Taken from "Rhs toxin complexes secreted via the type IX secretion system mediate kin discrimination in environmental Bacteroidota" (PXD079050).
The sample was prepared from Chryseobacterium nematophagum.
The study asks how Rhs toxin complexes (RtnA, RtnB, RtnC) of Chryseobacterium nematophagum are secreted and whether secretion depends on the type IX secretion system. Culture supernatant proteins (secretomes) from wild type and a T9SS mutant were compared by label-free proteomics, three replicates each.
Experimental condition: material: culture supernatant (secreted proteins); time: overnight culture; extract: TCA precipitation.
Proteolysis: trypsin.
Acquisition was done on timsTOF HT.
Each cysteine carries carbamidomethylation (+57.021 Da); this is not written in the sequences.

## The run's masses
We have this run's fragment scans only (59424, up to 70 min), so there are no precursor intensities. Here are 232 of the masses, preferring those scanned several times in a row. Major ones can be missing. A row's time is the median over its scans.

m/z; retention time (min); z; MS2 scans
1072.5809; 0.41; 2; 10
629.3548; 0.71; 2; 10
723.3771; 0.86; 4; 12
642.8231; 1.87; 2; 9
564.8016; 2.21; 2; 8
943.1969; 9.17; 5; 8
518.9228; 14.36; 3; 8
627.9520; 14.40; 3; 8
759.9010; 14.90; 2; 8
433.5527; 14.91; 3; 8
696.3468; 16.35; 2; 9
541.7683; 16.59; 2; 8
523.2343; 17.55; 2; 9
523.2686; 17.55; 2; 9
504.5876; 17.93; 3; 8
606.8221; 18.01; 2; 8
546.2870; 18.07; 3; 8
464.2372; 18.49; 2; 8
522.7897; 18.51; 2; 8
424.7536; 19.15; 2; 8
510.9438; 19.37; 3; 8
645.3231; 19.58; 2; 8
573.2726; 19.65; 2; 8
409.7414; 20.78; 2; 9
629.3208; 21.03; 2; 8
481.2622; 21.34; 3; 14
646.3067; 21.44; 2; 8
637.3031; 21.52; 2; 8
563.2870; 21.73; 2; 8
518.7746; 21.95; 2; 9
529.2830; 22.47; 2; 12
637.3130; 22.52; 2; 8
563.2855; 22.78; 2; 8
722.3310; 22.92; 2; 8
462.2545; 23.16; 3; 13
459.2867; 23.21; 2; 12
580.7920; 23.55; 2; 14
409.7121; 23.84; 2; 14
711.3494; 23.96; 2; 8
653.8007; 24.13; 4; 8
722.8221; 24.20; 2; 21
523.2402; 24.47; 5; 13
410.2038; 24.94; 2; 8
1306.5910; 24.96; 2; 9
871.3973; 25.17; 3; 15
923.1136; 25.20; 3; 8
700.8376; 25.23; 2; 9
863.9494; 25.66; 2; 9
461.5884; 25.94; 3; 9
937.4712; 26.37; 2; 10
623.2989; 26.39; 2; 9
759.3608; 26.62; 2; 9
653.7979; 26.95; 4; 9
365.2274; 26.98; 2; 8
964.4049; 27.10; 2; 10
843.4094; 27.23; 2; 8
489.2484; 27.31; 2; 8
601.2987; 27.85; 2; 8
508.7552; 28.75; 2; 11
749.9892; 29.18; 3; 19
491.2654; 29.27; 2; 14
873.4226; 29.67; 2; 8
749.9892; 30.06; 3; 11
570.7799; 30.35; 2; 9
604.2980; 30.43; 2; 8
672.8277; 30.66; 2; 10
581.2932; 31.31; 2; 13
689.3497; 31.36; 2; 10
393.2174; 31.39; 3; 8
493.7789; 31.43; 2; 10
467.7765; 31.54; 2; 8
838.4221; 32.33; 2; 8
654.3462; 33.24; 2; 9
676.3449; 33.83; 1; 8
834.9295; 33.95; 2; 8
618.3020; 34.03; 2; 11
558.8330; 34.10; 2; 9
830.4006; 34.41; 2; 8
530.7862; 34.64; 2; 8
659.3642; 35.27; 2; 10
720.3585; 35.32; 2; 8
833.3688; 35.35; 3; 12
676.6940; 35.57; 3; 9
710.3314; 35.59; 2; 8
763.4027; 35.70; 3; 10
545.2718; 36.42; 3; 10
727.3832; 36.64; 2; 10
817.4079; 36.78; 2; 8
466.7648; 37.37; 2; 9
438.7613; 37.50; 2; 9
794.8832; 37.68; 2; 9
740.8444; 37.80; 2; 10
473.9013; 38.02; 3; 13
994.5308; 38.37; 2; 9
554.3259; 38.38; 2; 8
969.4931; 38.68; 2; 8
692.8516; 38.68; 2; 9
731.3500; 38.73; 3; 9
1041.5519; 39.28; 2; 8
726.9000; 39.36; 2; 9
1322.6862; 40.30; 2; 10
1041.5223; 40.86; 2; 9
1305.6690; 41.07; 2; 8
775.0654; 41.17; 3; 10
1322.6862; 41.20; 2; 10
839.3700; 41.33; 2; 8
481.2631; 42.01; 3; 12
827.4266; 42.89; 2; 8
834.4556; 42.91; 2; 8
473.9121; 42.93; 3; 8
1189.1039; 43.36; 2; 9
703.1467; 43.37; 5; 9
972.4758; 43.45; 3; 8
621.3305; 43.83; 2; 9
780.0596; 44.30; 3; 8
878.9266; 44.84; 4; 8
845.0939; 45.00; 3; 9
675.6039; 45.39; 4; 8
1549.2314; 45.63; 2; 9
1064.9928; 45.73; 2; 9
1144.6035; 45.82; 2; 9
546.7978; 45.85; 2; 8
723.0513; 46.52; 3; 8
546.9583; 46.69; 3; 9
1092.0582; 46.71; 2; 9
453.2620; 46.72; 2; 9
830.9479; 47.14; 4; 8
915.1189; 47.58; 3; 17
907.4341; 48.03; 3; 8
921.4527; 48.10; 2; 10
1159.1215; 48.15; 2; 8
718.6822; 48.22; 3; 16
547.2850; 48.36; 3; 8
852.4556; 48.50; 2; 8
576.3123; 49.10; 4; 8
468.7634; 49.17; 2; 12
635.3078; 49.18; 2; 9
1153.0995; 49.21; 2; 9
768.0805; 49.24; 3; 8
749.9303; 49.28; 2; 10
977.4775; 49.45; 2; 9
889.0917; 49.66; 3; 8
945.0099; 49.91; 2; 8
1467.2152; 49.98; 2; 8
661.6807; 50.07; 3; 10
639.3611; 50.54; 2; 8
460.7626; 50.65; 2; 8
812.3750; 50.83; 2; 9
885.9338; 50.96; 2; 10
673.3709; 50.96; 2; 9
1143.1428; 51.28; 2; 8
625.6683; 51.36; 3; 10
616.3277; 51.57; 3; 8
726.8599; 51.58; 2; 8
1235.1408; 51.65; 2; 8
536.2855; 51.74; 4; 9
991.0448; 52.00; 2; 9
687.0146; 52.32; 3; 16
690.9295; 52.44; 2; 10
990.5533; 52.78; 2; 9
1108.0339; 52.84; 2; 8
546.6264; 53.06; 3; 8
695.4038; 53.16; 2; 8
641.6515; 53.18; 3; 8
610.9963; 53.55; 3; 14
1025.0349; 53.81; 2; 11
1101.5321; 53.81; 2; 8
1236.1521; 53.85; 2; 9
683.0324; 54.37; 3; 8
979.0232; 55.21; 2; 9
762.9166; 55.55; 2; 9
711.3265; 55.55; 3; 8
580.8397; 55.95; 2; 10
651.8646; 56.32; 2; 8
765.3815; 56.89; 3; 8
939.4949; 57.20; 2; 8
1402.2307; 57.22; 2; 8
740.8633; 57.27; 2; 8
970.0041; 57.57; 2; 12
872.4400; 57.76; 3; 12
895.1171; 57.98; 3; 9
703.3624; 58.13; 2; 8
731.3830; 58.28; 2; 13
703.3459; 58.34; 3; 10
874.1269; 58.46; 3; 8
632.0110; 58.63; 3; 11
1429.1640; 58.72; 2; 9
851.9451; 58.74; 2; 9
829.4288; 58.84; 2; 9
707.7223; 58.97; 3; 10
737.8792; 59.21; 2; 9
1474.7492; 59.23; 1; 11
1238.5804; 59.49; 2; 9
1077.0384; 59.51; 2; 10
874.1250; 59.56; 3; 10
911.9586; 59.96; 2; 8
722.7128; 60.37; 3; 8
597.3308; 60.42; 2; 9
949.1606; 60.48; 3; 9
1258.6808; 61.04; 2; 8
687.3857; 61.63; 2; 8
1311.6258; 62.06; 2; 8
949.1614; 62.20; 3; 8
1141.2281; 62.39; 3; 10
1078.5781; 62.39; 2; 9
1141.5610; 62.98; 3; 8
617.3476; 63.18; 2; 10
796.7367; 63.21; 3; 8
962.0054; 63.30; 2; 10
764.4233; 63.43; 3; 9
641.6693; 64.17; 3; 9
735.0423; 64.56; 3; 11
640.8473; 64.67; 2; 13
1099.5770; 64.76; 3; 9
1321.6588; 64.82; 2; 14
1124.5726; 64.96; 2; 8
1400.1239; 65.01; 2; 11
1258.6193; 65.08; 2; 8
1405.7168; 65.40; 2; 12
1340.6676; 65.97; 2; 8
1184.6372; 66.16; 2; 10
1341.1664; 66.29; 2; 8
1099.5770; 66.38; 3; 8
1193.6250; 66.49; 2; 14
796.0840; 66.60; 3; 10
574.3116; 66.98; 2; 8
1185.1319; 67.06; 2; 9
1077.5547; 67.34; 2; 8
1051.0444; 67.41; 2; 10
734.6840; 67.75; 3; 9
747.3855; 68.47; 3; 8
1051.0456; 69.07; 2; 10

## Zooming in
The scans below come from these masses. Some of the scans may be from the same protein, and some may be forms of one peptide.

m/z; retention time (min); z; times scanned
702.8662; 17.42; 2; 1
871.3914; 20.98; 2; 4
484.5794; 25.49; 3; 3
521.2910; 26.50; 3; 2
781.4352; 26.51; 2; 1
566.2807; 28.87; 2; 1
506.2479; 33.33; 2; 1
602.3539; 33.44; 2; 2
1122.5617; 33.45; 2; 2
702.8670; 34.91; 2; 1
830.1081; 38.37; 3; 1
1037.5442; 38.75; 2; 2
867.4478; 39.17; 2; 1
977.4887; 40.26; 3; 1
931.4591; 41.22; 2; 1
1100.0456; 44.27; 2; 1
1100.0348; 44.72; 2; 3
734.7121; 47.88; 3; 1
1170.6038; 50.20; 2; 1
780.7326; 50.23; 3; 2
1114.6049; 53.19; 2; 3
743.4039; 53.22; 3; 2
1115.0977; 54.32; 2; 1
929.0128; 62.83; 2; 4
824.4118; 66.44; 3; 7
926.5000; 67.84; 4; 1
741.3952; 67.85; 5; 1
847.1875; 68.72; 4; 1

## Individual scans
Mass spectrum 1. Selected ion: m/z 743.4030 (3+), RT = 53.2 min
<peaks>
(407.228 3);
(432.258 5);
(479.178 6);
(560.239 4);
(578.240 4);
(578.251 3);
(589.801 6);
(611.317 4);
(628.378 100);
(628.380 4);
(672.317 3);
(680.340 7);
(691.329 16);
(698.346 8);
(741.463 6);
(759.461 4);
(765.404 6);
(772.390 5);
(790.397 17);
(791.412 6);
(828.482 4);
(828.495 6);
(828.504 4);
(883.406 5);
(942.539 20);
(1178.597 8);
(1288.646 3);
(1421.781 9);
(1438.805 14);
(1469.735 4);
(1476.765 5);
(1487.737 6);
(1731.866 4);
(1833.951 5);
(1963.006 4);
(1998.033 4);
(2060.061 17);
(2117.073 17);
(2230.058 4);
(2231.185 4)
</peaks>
Annotation: y4 = 432.258 | y6 = 628.378 | y7 = 741.463 | y8 = 828.495 | y9 = 942.539 | y14 = 1438.805 | b6 = 691.329 | b7 = 790.397 | b14 = 1487.737 | y14-NH3 = 1421.781 | y19-H2O = 1998.033 | b7-H2O = 772.390 | b14-H2O = 1469.735 | SEFD internal = 479.178 | PLNTAN internal = 611.317
Interpretation: LVSEFDVPLNTANSIPVVTGR - strong
Protein: CHRD domain-containing protein (D1632_07480, A0A3M7L9P7)

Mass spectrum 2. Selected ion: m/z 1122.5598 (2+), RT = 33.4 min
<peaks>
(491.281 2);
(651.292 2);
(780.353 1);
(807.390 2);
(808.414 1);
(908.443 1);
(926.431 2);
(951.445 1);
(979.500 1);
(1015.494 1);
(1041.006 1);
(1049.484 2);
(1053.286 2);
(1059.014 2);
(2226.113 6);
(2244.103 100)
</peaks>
Annotation: y4 = 491.281 | y18²⁺ = 1015.494 | b7 = 807.390 | b8 = 908.443 | b19²⁺ = 1049.484 | b19-NH3²⁺ = 1041.006 | prec = 2244.103
Interpretation: TLEKDGYTAVQLGFDDKSEK - strong
Protein: Large ribosomal subunit protein uL3 (rplC, A0A3M7LG11)

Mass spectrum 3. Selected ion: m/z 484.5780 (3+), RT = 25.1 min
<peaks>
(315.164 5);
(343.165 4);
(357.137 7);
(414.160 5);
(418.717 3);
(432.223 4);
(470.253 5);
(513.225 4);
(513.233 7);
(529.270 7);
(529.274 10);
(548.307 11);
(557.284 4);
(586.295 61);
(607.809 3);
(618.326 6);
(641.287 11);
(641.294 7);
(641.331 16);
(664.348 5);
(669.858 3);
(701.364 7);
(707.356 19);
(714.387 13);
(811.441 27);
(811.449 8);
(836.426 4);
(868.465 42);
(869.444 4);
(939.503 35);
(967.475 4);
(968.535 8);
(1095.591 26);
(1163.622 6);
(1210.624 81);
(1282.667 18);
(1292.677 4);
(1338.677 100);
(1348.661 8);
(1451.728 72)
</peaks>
Annotation: nothing assigned
Interpretation: not identified

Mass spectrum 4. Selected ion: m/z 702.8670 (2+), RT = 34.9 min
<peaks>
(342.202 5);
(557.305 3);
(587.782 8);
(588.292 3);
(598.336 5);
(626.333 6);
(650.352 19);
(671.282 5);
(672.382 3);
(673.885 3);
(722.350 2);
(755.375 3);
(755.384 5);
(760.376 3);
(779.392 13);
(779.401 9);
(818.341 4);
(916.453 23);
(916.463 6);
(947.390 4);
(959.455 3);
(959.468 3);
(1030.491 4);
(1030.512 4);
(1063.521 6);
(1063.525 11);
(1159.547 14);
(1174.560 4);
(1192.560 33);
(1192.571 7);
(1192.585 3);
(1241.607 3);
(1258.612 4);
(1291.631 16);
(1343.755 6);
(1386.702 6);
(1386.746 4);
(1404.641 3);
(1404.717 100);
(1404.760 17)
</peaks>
Annotation: y6 = 650.352 | y7 = 779.392 | y8 = 916.453 | y9 = 1063.521 | y10 = 1192.560 | y11 = 1291.631 | b3 = 342.202 | b5 = 626.333 | b6 = 755.375 | b8 = 959.468 | b9 = 1030.491 | b10 = 1159.547 | b11 = 1258.612 | y10-H2O = 1174.560 | y10-H2O²⁺ = 587.782 | a5 = 598.336 | prec = 1404.717
Interpretation: LVEFHEGFAEVK - very strong
Protein: Large ribosomal subunit protein uL3 (rplC, A0A3M7LG11)

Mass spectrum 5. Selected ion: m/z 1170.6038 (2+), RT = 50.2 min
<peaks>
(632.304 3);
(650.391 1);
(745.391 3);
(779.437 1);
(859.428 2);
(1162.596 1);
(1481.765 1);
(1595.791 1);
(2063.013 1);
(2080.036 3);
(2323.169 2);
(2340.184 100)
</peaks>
Annotation: y5 = 650.391 | y6 = 779.437 | y12 = 1481.765 | y13 = 1595.791 | y17 = 2080.036 | b5 = 632.304 | b6 = 745.391 | b7 = 859.428 | b17-H2O = 2063.013 | prec = 2340.184
Interpretation: FIQENINPTIEFDEFKDIK - strong
Protein: prolyl oligopeptidase (D1632_05780, A0A3M7LAU3)

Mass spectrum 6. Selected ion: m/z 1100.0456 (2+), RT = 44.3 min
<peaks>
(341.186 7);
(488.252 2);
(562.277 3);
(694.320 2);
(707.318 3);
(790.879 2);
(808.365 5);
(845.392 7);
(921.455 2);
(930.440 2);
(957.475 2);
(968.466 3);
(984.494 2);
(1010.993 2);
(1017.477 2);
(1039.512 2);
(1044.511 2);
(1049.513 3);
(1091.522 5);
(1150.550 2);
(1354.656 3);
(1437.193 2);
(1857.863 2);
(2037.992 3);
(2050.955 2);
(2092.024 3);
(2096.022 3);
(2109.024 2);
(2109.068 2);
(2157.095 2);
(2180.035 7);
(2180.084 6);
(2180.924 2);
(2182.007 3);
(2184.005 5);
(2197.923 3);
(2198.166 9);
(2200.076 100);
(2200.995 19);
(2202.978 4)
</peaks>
Annotation: y6 = 707.318 | y7 = 808.365 | y8 = 921.455 | y9 = 1049.513 | b7 = 694.320 | b12 = 1150.550 | b5-H2O = 488.252 | prec-NH3²⁺ = 1091.522
Interpretation: ITFSGGMASGQIQLTDAQMSR - strong
Protein: CHRD domain-containing protein (D1632_07480, A0A3M7L9P7)

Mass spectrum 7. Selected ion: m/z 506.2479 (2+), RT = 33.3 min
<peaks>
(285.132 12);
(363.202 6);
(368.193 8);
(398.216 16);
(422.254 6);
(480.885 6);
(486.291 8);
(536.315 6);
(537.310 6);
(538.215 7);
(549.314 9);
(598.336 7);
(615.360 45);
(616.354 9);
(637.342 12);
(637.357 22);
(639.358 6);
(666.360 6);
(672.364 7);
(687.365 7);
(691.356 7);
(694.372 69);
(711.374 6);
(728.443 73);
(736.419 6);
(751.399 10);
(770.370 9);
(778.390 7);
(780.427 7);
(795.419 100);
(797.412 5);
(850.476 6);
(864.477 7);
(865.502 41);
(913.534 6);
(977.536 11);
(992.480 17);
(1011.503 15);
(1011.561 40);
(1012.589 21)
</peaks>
Annotation: y5 = 637.342 | y6 = 694.372 | y7 = 795.419 | y7²⁺ = 398.216 | y7-NH3 = 778.390
Interpretation: SETGMAFIR - weak
Protein: CHRD domain-containing protein (D1632_07480, A0A3M7L9P7), if the peptide is right

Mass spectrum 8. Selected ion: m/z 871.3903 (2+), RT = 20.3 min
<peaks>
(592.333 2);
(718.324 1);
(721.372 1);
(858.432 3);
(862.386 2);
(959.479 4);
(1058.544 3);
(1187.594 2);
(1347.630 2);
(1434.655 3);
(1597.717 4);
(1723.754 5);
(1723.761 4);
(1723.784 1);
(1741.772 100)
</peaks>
Annotation: y7 = 858.432 | prec-H2O²⁺ = 862.386 | prec = 1741.772
Interpretation: M(ox)INNHEEINHM(ox)ATR - weak
Protein: LuxR family transcriptional regulator (D1632_17335, A0A3M7L7S1), if the peptide is right

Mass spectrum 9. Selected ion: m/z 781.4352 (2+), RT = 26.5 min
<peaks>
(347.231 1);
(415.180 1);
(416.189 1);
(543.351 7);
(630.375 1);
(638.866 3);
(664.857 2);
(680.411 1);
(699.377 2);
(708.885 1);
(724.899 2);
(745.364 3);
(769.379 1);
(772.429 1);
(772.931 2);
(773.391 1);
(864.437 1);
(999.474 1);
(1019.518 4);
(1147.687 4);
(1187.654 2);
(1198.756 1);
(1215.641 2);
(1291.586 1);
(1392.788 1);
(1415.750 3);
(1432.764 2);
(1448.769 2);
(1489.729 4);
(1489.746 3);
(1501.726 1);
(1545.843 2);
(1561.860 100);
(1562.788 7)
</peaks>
Annotation: y3 = 347.231 | y5 = 543.351 | y6 = 680.411 | y10 = 1147.687 | y11²⁺ = 638.866 | y13 = 1448.769 | y13²⁺ = 724.899 | b4 = 415.180 | b7 = 769.379 | b9 = 1019.518 | b11 = 1215.641 | b12²⁺ = 664.857 | b13 = 1415.750 | b8-H2O = 864.437 | b13-H2O²⁺ = 699.377 | prec-H2O²⁺ = 772.429 | prec-NH3²⁺ = 772.931 | prec = 1561.860
Interpretation: IGDEPEKLHPVLSK - very strong
Protein: prolyl oligopeptidase (D1632_05780, A0A3M7LAU3)

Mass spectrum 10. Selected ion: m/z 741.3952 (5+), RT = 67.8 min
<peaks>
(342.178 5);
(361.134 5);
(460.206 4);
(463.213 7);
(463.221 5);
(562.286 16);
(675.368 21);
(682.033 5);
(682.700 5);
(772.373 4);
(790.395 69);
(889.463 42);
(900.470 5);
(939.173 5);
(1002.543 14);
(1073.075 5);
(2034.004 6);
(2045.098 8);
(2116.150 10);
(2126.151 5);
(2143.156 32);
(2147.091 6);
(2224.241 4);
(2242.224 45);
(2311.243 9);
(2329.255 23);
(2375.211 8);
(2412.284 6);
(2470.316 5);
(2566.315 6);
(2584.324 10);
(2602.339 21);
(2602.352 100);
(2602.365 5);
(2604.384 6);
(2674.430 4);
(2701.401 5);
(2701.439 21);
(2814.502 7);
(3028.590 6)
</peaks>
Annotation: y4 = 463.213 | y5 = 562.286 | y6 = 675.368 | y7 = 790.395 | y8 = 889.463 | y9 = 1002.543 | b3 = 342.178 | b19³⁺ = 682.033 | b20 = 2143.156 | b21 = 2242.224 | b22 = 2329.255 | b25 = 2602.352 | b26 = 2701.401 | b27 = 2814.502 | b29 = 3028.590 | b22-H2O = 2311.243 | b23-H2O = 2412.284 | b24-NH3 = 2470.316 | b25-H2O = 2584.324 | STGD internal = 361.134
Interpretation: INNLLSSDKLTIAHIHTGDVVSTGDVLVDLVDNSK - strong
Protein: CHRD domain-containing protein (D1632_07480, A0A3M7L9P7)

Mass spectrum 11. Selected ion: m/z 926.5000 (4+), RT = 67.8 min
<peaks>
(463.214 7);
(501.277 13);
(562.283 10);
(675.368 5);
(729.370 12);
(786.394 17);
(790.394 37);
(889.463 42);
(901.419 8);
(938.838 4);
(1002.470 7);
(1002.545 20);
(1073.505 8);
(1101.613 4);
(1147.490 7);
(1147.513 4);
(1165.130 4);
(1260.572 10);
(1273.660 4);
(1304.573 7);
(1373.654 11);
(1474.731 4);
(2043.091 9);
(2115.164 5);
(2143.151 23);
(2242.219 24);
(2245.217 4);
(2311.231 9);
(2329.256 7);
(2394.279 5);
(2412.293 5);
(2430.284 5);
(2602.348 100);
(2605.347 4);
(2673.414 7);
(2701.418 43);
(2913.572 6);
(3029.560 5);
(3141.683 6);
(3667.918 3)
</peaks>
Same neutral mass as scan 10, in a different charge state and at about the same time. The peaks in common include that scan's b25, b26, y4, y5, y6, y7, y8 and y9.
Annotation: y4 = 463.214 | y5 = 562.283 | y6 = 675.368 | y7 = 790.394 | y8 = 889.463 | y9 = 1002.545 | y10 = 1101.613 | y12 = 1273.660 | y25 = 2605.347 | b20 = 2143.151 | b21 = 2242.219 | b22 = 2329.256 | b22²⁺ = 1165.130 | b23 = 2430.284 | b25 = 2602.348 | b26 = 2701.418 | b27³⁺ = 938.838 | b28 = 2913.572 | b30 = 3141.683 | b22-H2O = 2311.231 | b23-H2O = 2412.293 | a20 = 2115.164 | a26 = 2673.414
Interpretation: INNLLSSDKLTIAHIHTGDVVSTGDVLVDLVDNSK - strong
Protein: CHRD domain-containing protein (D1632_07480, A0A3M7L9P7)
Apparently also in the isolation window: NMVTGAAQMDGAILVCAATDGPMPQTR, charge 3, m/z 926.09; its peaks: y4 = 501.277 | y6 = 729.370 | y7 = 786.394 | y8 = 901.419 | y9 = 1002.470 | y10 = 1073.505 | b12 = 1147.490 | b13 = 1260.572 | y12 = 1304.573 | b14 = 1373.654

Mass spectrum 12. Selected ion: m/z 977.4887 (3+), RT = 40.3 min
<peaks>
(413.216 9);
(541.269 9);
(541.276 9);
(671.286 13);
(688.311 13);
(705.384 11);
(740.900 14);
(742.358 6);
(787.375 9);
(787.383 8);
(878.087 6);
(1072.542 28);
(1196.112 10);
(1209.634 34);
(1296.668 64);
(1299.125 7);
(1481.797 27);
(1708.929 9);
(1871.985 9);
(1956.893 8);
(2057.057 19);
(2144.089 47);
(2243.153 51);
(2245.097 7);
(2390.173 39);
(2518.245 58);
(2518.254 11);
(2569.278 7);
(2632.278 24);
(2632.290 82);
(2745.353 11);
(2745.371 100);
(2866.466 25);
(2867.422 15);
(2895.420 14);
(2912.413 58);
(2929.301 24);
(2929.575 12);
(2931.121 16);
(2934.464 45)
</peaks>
Annotation: y11 = 1209.634 | y12 = 1296.668 | y13²⁺ = 705.384 | y14²⁺ = 740.900 | y19 = 2057.057 | y20 = 2144.089 | y20²⁺ = 1072.542 | y21 = 2243.153 | y22 = 2390.173 | y23 = 2518.245 | y24 = 2632.278 | y25 = 2745.371 | b4 = 413.216 | b5 = 541.276 | b6 = 688.311 | b7 = 787.375 | b6-NH3 = 671.286
Interpretation: GQINQM(ox)VSDAYNIALSPSNERPPVTGR - strong
Protein: CHRD domain-containing protein (D1632_07480, A0A3M7L9P7)

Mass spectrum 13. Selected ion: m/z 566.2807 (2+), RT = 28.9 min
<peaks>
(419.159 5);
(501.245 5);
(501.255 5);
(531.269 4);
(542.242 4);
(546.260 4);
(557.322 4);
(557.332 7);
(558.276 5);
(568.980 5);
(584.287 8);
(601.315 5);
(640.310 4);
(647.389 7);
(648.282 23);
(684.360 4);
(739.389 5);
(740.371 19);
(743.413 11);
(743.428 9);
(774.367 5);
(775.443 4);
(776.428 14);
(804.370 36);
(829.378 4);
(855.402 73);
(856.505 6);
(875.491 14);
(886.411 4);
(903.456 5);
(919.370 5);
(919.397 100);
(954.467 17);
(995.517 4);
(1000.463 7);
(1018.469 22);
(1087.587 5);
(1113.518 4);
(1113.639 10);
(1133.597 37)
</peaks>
Annotation: y3 = 501.245 | y4 = 648.282 | y6 = 804.370 | y7 = 919.397 | y8 = 1018.469 | y4-CH4SO = 584.287 | y6-CH4SO = 740.371 | y7-CH4SO = 855.402 | y8-CH4SO = 954.467 | y8-H2O = 1000.463 | DGVM(ox) internal = 419.159
Interpretation: IVDGVM(ox)YYR - very strong
Protein: CHRD domain-containing protein (D1632_07480, A0A3M7L9P7)

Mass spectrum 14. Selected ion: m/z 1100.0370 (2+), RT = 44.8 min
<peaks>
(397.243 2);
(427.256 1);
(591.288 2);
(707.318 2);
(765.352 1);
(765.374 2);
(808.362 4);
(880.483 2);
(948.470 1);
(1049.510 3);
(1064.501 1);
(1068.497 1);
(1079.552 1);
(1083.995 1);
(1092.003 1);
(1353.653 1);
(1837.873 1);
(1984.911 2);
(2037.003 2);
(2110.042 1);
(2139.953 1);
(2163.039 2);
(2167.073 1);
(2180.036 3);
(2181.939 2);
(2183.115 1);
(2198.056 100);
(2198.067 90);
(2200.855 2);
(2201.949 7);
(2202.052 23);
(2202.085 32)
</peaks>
The same precursor as scan 6. The peaks in common include scan 6's y6, y7 and y9.
Annotation: y6 = 707.318 | y7 = 808.362 | y9 = 1049.510 | y18 = 1837.873 | y19 = 1984.911 | b8 = 765.352
Interpretation: ITFSGGMASGQIQLTDAQMSR - strong
Protein: CHRD domain-containing protein (D1632_07480, A0A3M7L9P7)

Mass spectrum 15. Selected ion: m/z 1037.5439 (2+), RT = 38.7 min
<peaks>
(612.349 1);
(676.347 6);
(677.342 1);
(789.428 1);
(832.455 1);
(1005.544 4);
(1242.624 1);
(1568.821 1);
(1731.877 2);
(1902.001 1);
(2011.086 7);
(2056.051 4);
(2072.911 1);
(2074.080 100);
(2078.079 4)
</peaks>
Annotation: y6 = 676.347 | y7 = 789.428 | y11 = 1242.624 | y14 = 1568.821 | y15 = 1731.877 | y17 = 1902.001 | b8 = 832.455 | y6-CH4SO = 612.349 | prec-CH4SO²⁺ = 1005.544 | prec = 2074.080
Interpretation: TAAVYVNLHSTQIPSGLM(ox)R - strong
Protein: CHRD domain-containing protein (D1632_07480, A0A3M7L9P7)

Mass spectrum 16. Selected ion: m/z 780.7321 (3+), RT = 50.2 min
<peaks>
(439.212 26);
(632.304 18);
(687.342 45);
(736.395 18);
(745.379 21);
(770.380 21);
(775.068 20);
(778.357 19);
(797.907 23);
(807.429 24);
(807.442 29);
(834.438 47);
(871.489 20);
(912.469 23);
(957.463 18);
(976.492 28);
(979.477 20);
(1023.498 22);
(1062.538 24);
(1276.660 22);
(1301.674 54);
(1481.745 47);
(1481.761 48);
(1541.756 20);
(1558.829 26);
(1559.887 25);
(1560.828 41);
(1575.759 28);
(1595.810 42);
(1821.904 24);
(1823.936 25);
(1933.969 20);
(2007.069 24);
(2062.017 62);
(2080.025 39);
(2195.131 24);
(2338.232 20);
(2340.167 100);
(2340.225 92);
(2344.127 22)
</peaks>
Same neutral mass as scan 5, at another charge and at about the same time. The peaks in common include scan 5's b5, b6, y12, y13 and y17.
Annotation: y12 = 1481.745 | y13 = 1595.810 | y16²⁺ = 976.492 | y17 = 2080.025 | b5 = 632.304 | b6 = 745.379 | y7-NH3²⁺ = 439.212 | y8-H2O = 1023.498 | y16-H2O = 1933.969 | y17-H2O = 2062.017 | prec-NH3³⁺ = 775.068 | prec = 2340.167
Interpretation: FIQENINPTIEFDEFKDIK - strong
Protein: prolyl oligopeptidase (D1632_05780, A0A3M7LAU3)

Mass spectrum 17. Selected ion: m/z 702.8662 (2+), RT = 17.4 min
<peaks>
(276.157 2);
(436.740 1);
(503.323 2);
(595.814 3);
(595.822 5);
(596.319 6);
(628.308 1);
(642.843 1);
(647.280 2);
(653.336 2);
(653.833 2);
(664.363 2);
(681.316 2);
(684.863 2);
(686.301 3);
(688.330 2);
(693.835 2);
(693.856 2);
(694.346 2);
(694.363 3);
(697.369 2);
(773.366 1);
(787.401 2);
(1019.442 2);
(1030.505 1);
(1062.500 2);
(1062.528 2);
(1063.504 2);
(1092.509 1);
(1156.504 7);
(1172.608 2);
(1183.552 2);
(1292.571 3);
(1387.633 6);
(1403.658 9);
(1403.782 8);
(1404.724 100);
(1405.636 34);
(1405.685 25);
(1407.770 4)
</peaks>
Annotation: y2 = 276.157 | y4 = 503.323 | y9 = 1062.528 | y10²⁺ = 595.814 | y11²⁺ = 653.336 | b7 = 773.366 | b9 = 1030.505 | y10-H2O = 1172.608 | prec-H2O²⁺ = 693.856 | prec-NH3²⁺ = 694.346 | prec = 1404.724 | y11²⁺ 13C = 653.833 | prec-H2O²⁺ 13C = 694.363
Interpretation: VDKSDEVEKVEK - strong
Protein: Uncharacterized protein (D1632_08265, A0A3M7LC31)

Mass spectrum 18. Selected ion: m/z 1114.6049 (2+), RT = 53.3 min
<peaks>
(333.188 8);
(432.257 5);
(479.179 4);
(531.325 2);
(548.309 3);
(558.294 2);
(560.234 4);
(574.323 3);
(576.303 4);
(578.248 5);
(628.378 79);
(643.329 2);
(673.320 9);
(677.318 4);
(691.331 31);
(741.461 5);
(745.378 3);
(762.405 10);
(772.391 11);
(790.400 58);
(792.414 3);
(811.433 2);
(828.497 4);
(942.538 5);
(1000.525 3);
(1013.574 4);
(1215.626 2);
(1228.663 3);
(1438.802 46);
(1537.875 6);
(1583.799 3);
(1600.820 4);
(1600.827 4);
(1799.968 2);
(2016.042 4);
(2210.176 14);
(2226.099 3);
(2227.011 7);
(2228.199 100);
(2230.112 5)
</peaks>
Same neutral mass as scan 1, in a different charge state and at about the same time. The peaks in common include that scan's b6, b7, y4, y6, y7, y8, y9 and y14.
Annotation: y3 = 333.188 | y4 = 432.257 | y5 = 531.325 | y6 = 628.378 | y7 = 741.461 | y8 = 828.497 | y9 = 942.538 | y10 = 1013.574 | y12 = 1228.663 | y14 = 1438.802 | y15 = 1537.875 | y17 = 1799.968 | y19 = 2016.042 | b5 = 576.303 | b6 = 691.331 | b7 = 790.400 | b11 = 1215.626 | b15 = 1600.820 | b5-H2O = 558.294 | b6-H2O = 673.320 | b7-H2O = 772.391 | b15-NH3 = 1583.799 | a5 = 548.309 | a7 = 762.405 | prec = 2228.199 | SEFD internal = 479.179
Interpretation: LVSEFDVPLNTANSIPVVTGR - very strong
Protein: CHRD domain-containing protein (D1632_07480, A0A3M7L9P7)

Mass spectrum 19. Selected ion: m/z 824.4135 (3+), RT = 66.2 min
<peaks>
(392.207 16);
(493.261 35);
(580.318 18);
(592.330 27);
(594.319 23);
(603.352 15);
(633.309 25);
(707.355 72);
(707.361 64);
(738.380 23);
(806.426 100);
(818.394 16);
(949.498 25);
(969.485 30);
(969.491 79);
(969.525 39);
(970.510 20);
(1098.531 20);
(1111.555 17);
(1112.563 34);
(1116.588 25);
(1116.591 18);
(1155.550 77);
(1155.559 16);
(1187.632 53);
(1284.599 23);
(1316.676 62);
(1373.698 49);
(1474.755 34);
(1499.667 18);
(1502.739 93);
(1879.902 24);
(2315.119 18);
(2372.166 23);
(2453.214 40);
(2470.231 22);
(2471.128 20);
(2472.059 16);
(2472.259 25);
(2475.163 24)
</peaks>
Annotation: y5 = 493.261 | y6 = 592.330 | y7 = 707.355 | y8 = 806.426 | y9 = 969.491 | y10 = 1098.531 | y11 = 1155.550 | y12 = 1284.599 | y21 = 2315.119 | y22 = 2372.166 | b9 = 969.525 | b10 = 1116.591 | b11 = 1187.632 | b11²⁺ = 594.319 | b12 = 1316.676 | b13 = 1373.698 | b14 = 1502.739 | b17 = 1879.902
Interpretation: VGEEVKVDLFAEGEYVDVTGTSK - very strong
Protein: Large ribosomal subunit protein uL3 (rplC, A0A3M7LG11)

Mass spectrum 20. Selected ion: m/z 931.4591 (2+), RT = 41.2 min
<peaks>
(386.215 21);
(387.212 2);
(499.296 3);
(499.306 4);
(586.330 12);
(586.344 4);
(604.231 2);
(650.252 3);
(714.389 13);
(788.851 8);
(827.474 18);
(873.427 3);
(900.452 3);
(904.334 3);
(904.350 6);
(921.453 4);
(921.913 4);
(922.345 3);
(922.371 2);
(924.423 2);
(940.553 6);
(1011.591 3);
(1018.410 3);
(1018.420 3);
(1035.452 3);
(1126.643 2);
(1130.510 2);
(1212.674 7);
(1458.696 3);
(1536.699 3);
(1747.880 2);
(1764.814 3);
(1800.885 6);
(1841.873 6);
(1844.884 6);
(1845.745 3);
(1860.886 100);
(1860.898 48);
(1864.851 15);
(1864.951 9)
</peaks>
Annotation: y3 = 386.215 | y4 = 499.296 | y5 = 586.330 | y6 = 714.389 | y7 = 827.474 | y8 = 940.553 | y9 = 1011.591 | y11 = 1212.674 | b5 = 650.252 | b8 = 922.345 | b9 = 1035.452 | b8-H2O = 904.350 | b9-NH3 = 1018.410 | b10-H2O = 1130.510 | b13-H2O = 1458.696
Interpretation: EQNDYSNAILQSIPNR - very strong
Protein: prolyl oligopeptidase (D1632_05780, A0A3M7LAU3)

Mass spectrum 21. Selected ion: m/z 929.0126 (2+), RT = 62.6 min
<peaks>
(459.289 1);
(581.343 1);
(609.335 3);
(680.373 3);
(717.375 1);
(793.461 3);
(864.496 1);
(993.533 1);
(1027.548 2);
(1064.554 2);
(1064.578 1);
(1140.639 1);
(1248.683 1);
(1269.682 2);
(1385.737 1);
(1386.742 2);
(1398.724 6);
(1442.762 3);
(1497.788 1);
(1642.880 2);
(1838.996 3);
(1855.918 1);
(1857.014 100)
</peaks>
Annotation: y4 = 459.289 | y6 = 717.375 | y8 = 993.533 | y9 = 1064.554 | y11 = 1248.683 | y12 = 1385.737 | y13 = 1442.762 | y15 = 1642.880 | b6 = 609.335 | b7 = 680.373 | b8 = 793.461 | b9 = 864.496 | b10 = 1027.548 | b11 = 1140.639 | b12 = 1269.682 | b13 = 1398.724 | b14 = 1497.788 | a6 = 581.343 | prec = 1857.014 | y12 13C = 1386.742
Interpretation: ITTVGHAIAYIEEVVNK - very strong
Protein: Acyl carrier protein (acpP, A0A3M7TKA1)

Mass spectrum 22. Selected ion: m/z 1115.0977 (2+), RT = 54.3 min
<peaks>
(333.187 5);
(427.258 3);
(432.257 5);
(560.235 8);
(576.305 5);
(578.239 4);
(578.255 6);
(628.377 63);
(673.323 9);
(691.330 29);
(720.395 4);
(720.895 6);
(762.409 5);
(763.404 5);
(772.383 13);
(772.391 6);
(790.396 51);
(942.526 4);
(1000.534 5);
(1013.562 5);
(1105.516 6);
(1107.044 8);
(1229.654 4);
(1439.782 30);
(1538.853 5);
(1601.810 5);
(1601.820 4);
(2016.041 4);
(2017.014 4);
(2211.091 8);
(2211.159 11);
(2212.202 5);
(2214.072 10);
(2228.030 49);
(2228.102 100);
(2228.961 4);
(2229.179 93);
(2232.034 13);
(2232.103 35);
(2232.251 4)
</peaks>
Compared with scan 18, this peptide measures about 0.99 Da heavier. The peaks in common include scan 18's b5, b6, b7, y3, y4, y6, y9 and y10. Shifted by that mass: that scan's b15 to 1601.810, y12 to 1229.654, y14 to 1439.782, y15 to 1538.853, y19 to 2017.014.
Annotation: y3 = 333.187 | y4 = 432.257 | y6 = 628.377 | y9 = 942.526 | y10 = 1013.562 | y12 = 1229.654 | y14 = 1439.782 | y14²⁺ = 720.395 | y15 = 1538.853 | y19 = 2017.014 | b5 = 576.305 | b6 = 691.330 | b7 = 790.396 | b9 = 1000.534 | b15 = 1601.810 | b6-H2O = 673.323 | b7-H2O = 772.391 | prec = 2229.179 | y14²⁺ 13C = 720.895
Interpretation: LVSEFDVPLN(deam)TANSIPVVTGR - strong / LVSEFDVPLNTAN(deam)SIPVVTGR - very weak
Too few site-determining ions to place the modification firmly.
Protein: CHRD domain-containing protein (D1632_07480, A0A3M7L9P7)

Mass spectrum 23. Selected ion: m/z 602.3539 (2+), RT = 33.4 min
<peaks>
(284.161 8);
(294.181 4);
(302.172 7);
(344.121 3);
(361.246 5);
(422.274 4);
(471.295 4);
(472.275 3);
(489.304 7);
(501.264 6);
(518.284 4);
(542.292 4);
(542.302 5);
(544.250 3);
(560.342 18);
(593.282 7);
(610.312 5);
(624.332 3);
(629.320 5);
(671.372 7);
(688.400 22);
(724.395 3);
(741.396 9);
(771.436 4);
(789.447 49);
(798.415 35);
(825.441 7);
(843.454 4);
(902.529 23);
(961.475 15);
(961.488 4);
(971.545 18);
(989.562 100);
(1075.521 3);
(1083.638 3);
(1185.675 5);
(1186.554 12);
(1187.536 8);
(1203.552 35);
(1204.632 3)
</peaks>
Annotation: y3 = 361.246 | y4 = 489.304 | y5 = 560.342 | y6 = 688.400 | y7 = 789.447 | y8 = 902.529 | y9 = 989.562 | b3 = 302.172 | b8 = 843.454 | y4-H2O = 471.295 | y4-NH3 = 472.275 | y6-NH3 = 671.372 | y7-H2O = 771.436 | y9-H2O = 971.545 | b3-H2O = 284.161 | b8-H2O = 825.441
Interpretation: TLSLTQAQLTK - very strong
Protein: CHRD domain-containing protein (D1632_07480, A0A3M7L9P7)

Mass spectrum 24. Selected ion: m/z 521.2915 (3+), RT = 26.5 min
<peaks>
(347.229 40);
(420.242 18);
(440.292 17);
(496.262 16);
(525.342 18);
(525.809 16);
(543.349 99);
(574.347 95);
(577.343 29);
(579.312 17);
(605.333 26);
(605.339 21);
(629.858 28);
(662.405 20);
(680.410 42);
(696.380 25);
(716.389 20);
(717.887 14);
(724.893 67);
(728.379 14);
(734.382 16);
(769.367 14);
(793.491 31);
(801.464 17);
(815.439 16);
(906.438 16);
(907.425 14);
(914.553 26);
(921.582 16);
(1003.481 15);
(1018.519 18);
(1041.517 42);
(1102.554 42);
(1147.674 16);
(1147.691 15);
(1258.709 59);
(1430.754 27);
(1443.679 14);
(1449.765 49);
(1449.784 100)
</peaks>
The same neutral mass as scan 9, in a different charge state and at about the same time. Shared peaks include that scan's b7, y3, y5, y6, y10 and y13²⁺.
Annotation: y3 = 347.229 | y5 = 543.349 | y6 = 680.410 | y7 = 793.491 | y8 = 921.582 | y9²⁺ = 525.809 | y10 = 1147.691 | y10²⁺ = 574.347 | y12²⁺ = 696.380 | y13²⁺ = 724.893 | b7 = 769.367 | y5-H2O = 525.342 | y6-H2O = 662.405 | y11-H2O = 1258.709 | y11-H2O²⁺ = 629.858 | y13-H2O = 1430.754 | y13-NH3²⁺ = 716.389 | PEKLH internal = 605.339
Interpretation: IGDEPEKLHPVLSK - very strong
Protein: prolyl oligopeptidase (D1632_05780, A0A3M7LAU3)

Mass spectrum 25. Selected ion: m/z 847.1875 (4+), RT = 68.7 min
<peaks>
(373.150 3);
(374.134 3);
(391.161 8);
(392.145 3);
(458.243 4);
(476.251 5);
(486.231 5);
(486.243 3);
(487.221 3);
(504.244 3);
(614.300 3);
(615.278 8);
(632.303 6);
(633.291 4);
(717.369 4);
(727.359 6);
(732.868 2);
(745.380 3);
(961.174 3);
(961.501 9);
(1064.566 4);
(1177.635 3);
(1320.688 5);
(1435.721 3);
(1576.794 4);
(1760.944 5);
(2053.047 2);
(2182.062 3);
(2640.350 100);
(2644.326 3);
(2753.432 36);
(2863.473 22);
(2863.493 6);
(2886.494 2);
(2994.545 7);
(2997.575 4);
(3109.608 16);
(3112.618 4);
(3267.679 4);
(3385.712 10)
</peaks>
Annotation: y6 = 717.369 | y9 = 1064.566 | y10 = 1177.635 | y24 = 2640.350 | y24²⁺ = 1320.688 | y25 = 2753.432 | y26³⁺ = 961.174 | y27 = 2994.545 | b3 = 391.161 | b4 = 504.244 | b5 = 632.303 | b6 = 745.380 | y26-H2O = 2863.493 | b3-H2O = 373.150 | b3-NH3 = 374.134 | b4-H2O = 486.231 | b4-NH3 = 487.221 | b5-H2O = 614.300 | b5-NH3 = 615.278 | a4 = 476.251 | y26³⁺ 13C = 961.501
Interpretation: EFNIQIPDDQAEKITTVGHAIAYIEEVVNK picked at isotope +1 - weak
Protein: Acyl carrier protein (acpP, A0A3M7TKA1), if the peptide is right

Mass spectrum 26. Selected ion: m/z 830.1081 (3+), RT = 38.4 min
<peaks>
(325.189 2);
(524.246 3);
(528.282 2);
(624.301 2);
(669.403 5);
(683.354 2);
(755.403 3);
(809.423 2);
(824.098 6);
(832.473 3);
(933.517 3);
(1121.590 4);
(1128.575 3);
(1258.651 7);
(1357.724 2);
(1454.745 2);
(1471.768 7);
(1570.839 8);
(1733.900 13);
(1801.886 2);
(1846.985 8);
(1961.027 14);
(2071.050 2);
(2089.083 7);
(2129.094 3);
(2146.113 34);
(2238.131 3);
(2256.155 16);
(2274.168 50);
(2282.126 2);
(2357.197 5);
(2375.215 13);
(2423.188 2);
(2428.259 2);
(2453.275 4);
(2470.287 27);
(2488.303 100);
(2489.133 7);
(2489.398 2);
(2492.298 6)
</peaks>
Annotation: y6 = 669.403 | y7 = 832.473 | y8 = 933.517 | y10 = 1121.590 | y11 = 1258.651 | y12 = 1357.724 | y13 = 1471.768 | y14 = 1570.839 | y15 = 1733.900 | y16 = 1846.985 | y17 = 1961.027 | y18 = 2089.083 | y19 = 2146.113 | y20 = 2274.168 | y21 = 2375.215 | b5 = 528.282 | b7 = 755.403 | b13 = 1454.745 | y19-NH3 = 2129.094 | y20-H2O = 2256.155 | y20-H2O²⁺ = 1128.575 | y21-H2O = 2357.197 | b3-H2O = 325.189 | b16-H2O = 1801.886 | prec-H2O³⁺ = 824.098 | prec = 2488.303
Interpretation: LTQGQNLYVNVHSTTYPQGLVR - very strong
Protein: CHRD domain-containing protein (D1632_07480, A0A3M7L9P7)

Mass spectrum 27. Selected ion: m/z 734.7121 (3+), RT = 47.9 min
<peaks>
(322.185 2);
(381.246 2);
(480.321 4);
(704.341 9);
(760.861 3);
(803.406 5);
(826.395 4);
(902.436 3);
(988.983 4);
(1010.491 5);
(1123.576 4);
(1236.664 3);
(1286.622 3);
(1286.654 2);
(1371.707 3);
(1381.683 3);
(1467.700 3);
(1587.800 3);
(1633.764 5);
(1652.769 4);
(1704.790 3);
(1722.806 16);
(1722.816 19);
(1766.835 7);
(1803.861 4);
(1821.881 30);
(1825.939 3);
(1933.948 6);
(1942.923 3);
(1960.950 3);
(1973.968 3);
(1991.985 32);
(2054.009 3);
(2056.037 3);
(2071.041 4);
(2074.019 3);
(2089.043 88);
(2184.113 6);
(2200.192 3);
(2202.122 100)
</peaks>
Annotation: nothing assigned
Interpretation: unidentified

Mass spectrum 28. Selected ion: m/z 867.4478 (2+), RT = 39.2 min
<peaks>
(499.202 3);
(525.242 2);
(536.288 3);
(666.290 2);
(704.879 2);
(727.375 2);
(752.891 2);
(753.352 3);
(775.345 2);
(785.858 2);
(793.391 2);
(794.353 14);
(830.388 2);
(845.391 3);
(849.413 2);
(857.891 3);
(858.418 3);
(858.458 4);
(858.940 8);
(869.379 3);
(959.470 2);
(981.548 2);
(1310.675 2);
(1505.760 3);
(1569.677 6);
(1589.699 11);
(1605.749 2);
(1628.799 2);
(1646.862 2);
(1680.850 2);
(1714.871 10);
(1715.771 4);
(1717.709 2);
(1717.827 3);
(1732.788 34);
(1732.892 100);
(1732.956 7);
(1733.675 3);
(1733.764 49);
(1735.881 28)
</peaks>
Annotation: y8 = 981.548 | y14 = 1646.862 | b5 = 525.242 | b7 = 753.352 | b12 = 1310.675 | prec-NH3²⁺ = 858.940
Interpretation: SHDGKDIPLSFIYNK - strong
Protein: prolyl oligopeptidase (D1632_05780, A0A3M7LAU3)

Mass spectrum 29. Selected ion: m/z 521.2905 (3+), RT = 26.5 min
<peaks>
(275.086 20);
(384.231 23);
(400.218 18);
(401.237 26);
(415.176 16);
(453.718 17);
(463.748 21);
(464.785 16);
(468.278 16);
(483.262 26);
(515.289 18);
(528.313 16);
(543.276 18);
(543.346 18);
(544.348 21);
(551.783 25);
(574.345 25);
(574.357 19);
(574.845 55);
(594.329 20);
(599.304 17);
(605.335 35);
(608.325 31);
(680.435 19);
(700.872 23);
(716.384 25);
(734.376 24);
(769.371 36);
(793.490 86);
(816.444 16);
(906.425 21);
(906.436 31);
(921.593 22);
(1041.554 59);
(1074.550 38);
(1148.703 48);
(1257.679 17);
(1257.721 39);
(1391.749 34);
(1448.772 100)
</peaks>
Same precursor as scan 24 and at about the same time. Shared peaks include that scan's b7, y5, y7, y8 and y10²⁺.
Annotation: y5 = 543.346 | y7 = 793.490 | y8 = 921.593 | y10²⁺ = 574.345 | y12 = 1391.749 | y13 = 1448.772 | b4 = 415.176 | b7 = 769.371 | b11²⁺ = 608.325 | y13-NH3²⁺ = 716.384 | prec-H2O³⁺ = 515.289 | PEKL internal = 468.278
Interpretation: IGDEPEKLHPVLSK - very strong
Protein: prolyl oligopeptidase (D1632_05780, A0A3M7LAU3)

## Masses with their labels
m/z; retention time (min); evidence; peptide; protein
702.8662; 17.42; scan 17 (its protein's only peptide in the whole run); VDKSDEVEKVEK; Uncharacterized protein (A0A3M7LC31) (rests on one peptide)
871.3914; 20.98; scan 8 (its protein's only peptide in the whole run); M(ox)INNHEEINHM(ox)ATR (uncertain); LuxR family transcriptional regulator (A0A3M7L7S1), if the peptide is right (rests on one peptide)
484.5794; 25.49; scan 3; unlabelled; -
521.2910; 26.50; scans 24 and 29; IGDEPEKLHPVLSK; prolyl oligopeptidase (A0A3M7LAU3)
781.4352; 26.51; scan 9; IGDEPEKLHPVLSK; prolyl oligopeptidase (A0A3M7LAU3)
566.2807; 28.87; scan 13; IVDGVM(ox)YYR; CHRD domain-containing protein (A0A3M7L9P7)
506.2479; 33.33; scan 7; SETGMAFIR (uncertain); CHRD domain-containing protein (A0A3M7L9P7), if the peptide is right
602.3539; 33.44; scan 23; TLSLTQAQLTK; CHRD domain-containing protein (A0A3M7L9P7)
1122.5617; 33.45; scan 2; TLEKDGYTAVQLGFDDKSEK; rplC
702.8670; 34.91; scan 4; LVEFHEGFAEVK; rplC
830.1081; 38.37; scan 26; LTQGQNLYVNVHSTTYPQGLVR; CHRD domain-containing protein (A0A3M7L9P7)
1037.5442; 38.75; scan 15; TAAVYVNLHSTQIPSGLM(ox)R; CHRD domain-containing protein (A0A3M7L9P7)
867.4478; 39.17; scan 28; SHDGKDIPLSFIYNK; prolyl oligopeptidase (A0A3M7LAU3)
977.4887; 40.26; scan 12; GQINQM(ox)VSDAYNIALSPSNERPPVTGR; CHRD domain-containing protein (A0A3M7L9P7)
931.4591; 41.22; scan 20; EQNDYSNAILQSIPNR; prolyl oligopeptidase (A0A3M7LAU3)
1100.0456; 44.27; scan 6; ITFSGGMASGQIQLTDAQMSR; CHRD domain-containing protein (A0A3M7L9P7)
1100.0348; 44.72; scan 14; ITFSGGMASGQIQLTDAQMSR; CHRD domain-containing protein (A0A3M7L9P7)
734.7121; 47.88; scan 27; unlabelled; -
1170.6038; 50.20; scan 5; FIQENINPTIEFDEFKDIK; prolyl oligopeptidase (A0A3M7LAU3)
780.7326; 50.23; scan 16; FIQENINPTIEFDEFKDIK; prolyl oligopeptidase (A0A3M7LAU3)
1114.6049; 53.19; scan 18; LVSEFDVPLNTANSIPVVTGR; CHRD domain-containing protein (A0A3M7L9P7)
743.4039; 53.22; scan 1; LVSEFDVPLNTANSIPVVTGR; CHRD domain-containing protein (A0A3M7L9P7)
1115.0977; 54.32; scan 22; LVSEFDVPLN(deam)TANSIPVVTGR (site uncertain); CHRD domain-containing protein (A0A3M7L9P7)
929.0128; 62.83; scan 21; ITTVGHAIAYIEEVVNK; acpP
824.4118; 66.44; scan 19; VGEEVKVDLFAEGEYVDVTGTSK; rplC
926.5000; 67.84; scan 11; INNLLSSDKLTIAHIHTGDVVSTGDVLVDLVDNSK; CHRD domain-containing protein (A0A3M7L9P7)
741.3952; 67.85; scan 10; INNLLSSDKLTIAHIHTGDVVSTGDVLVDLVDNSK; CHRD domain-containing protein (A0A3M7L9P7)
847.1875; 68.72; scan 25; EFNIQIPDDQAEKITTVGHAIAYIEEVVNK picked at isotope +1 (uncertain); acpP, if the peptide is right

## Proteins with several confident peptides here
- Scans 1, 6, 10, 11, 12, 13, 14, 15, 18, 22, 23 and 26: 8 peptides of CHRD domain-containing protein (D1632_07480, A0A3M7L9P7). These scans cover residues 30-50, 72-176, 186-194, 236-246 and 249-267 of its 271 residues. Scan 7 may belong here too.
- Scans 2, 4 and 19: 3 peptides of Large ribosomal subunit protein uL3 (rplC, A0A3M7LG11). These scans cover residues 39-58 and 79-113 of its 207 residues.
- Scans 5, 9, 16, 20, 24, 28 and 29: 4 peptides of prolyl oligopeptidase (D1632_05780, A0A3M7LAU3). These scans cover residues 57-72, 230-243, 434-452 and 460-474 of its 724 residues.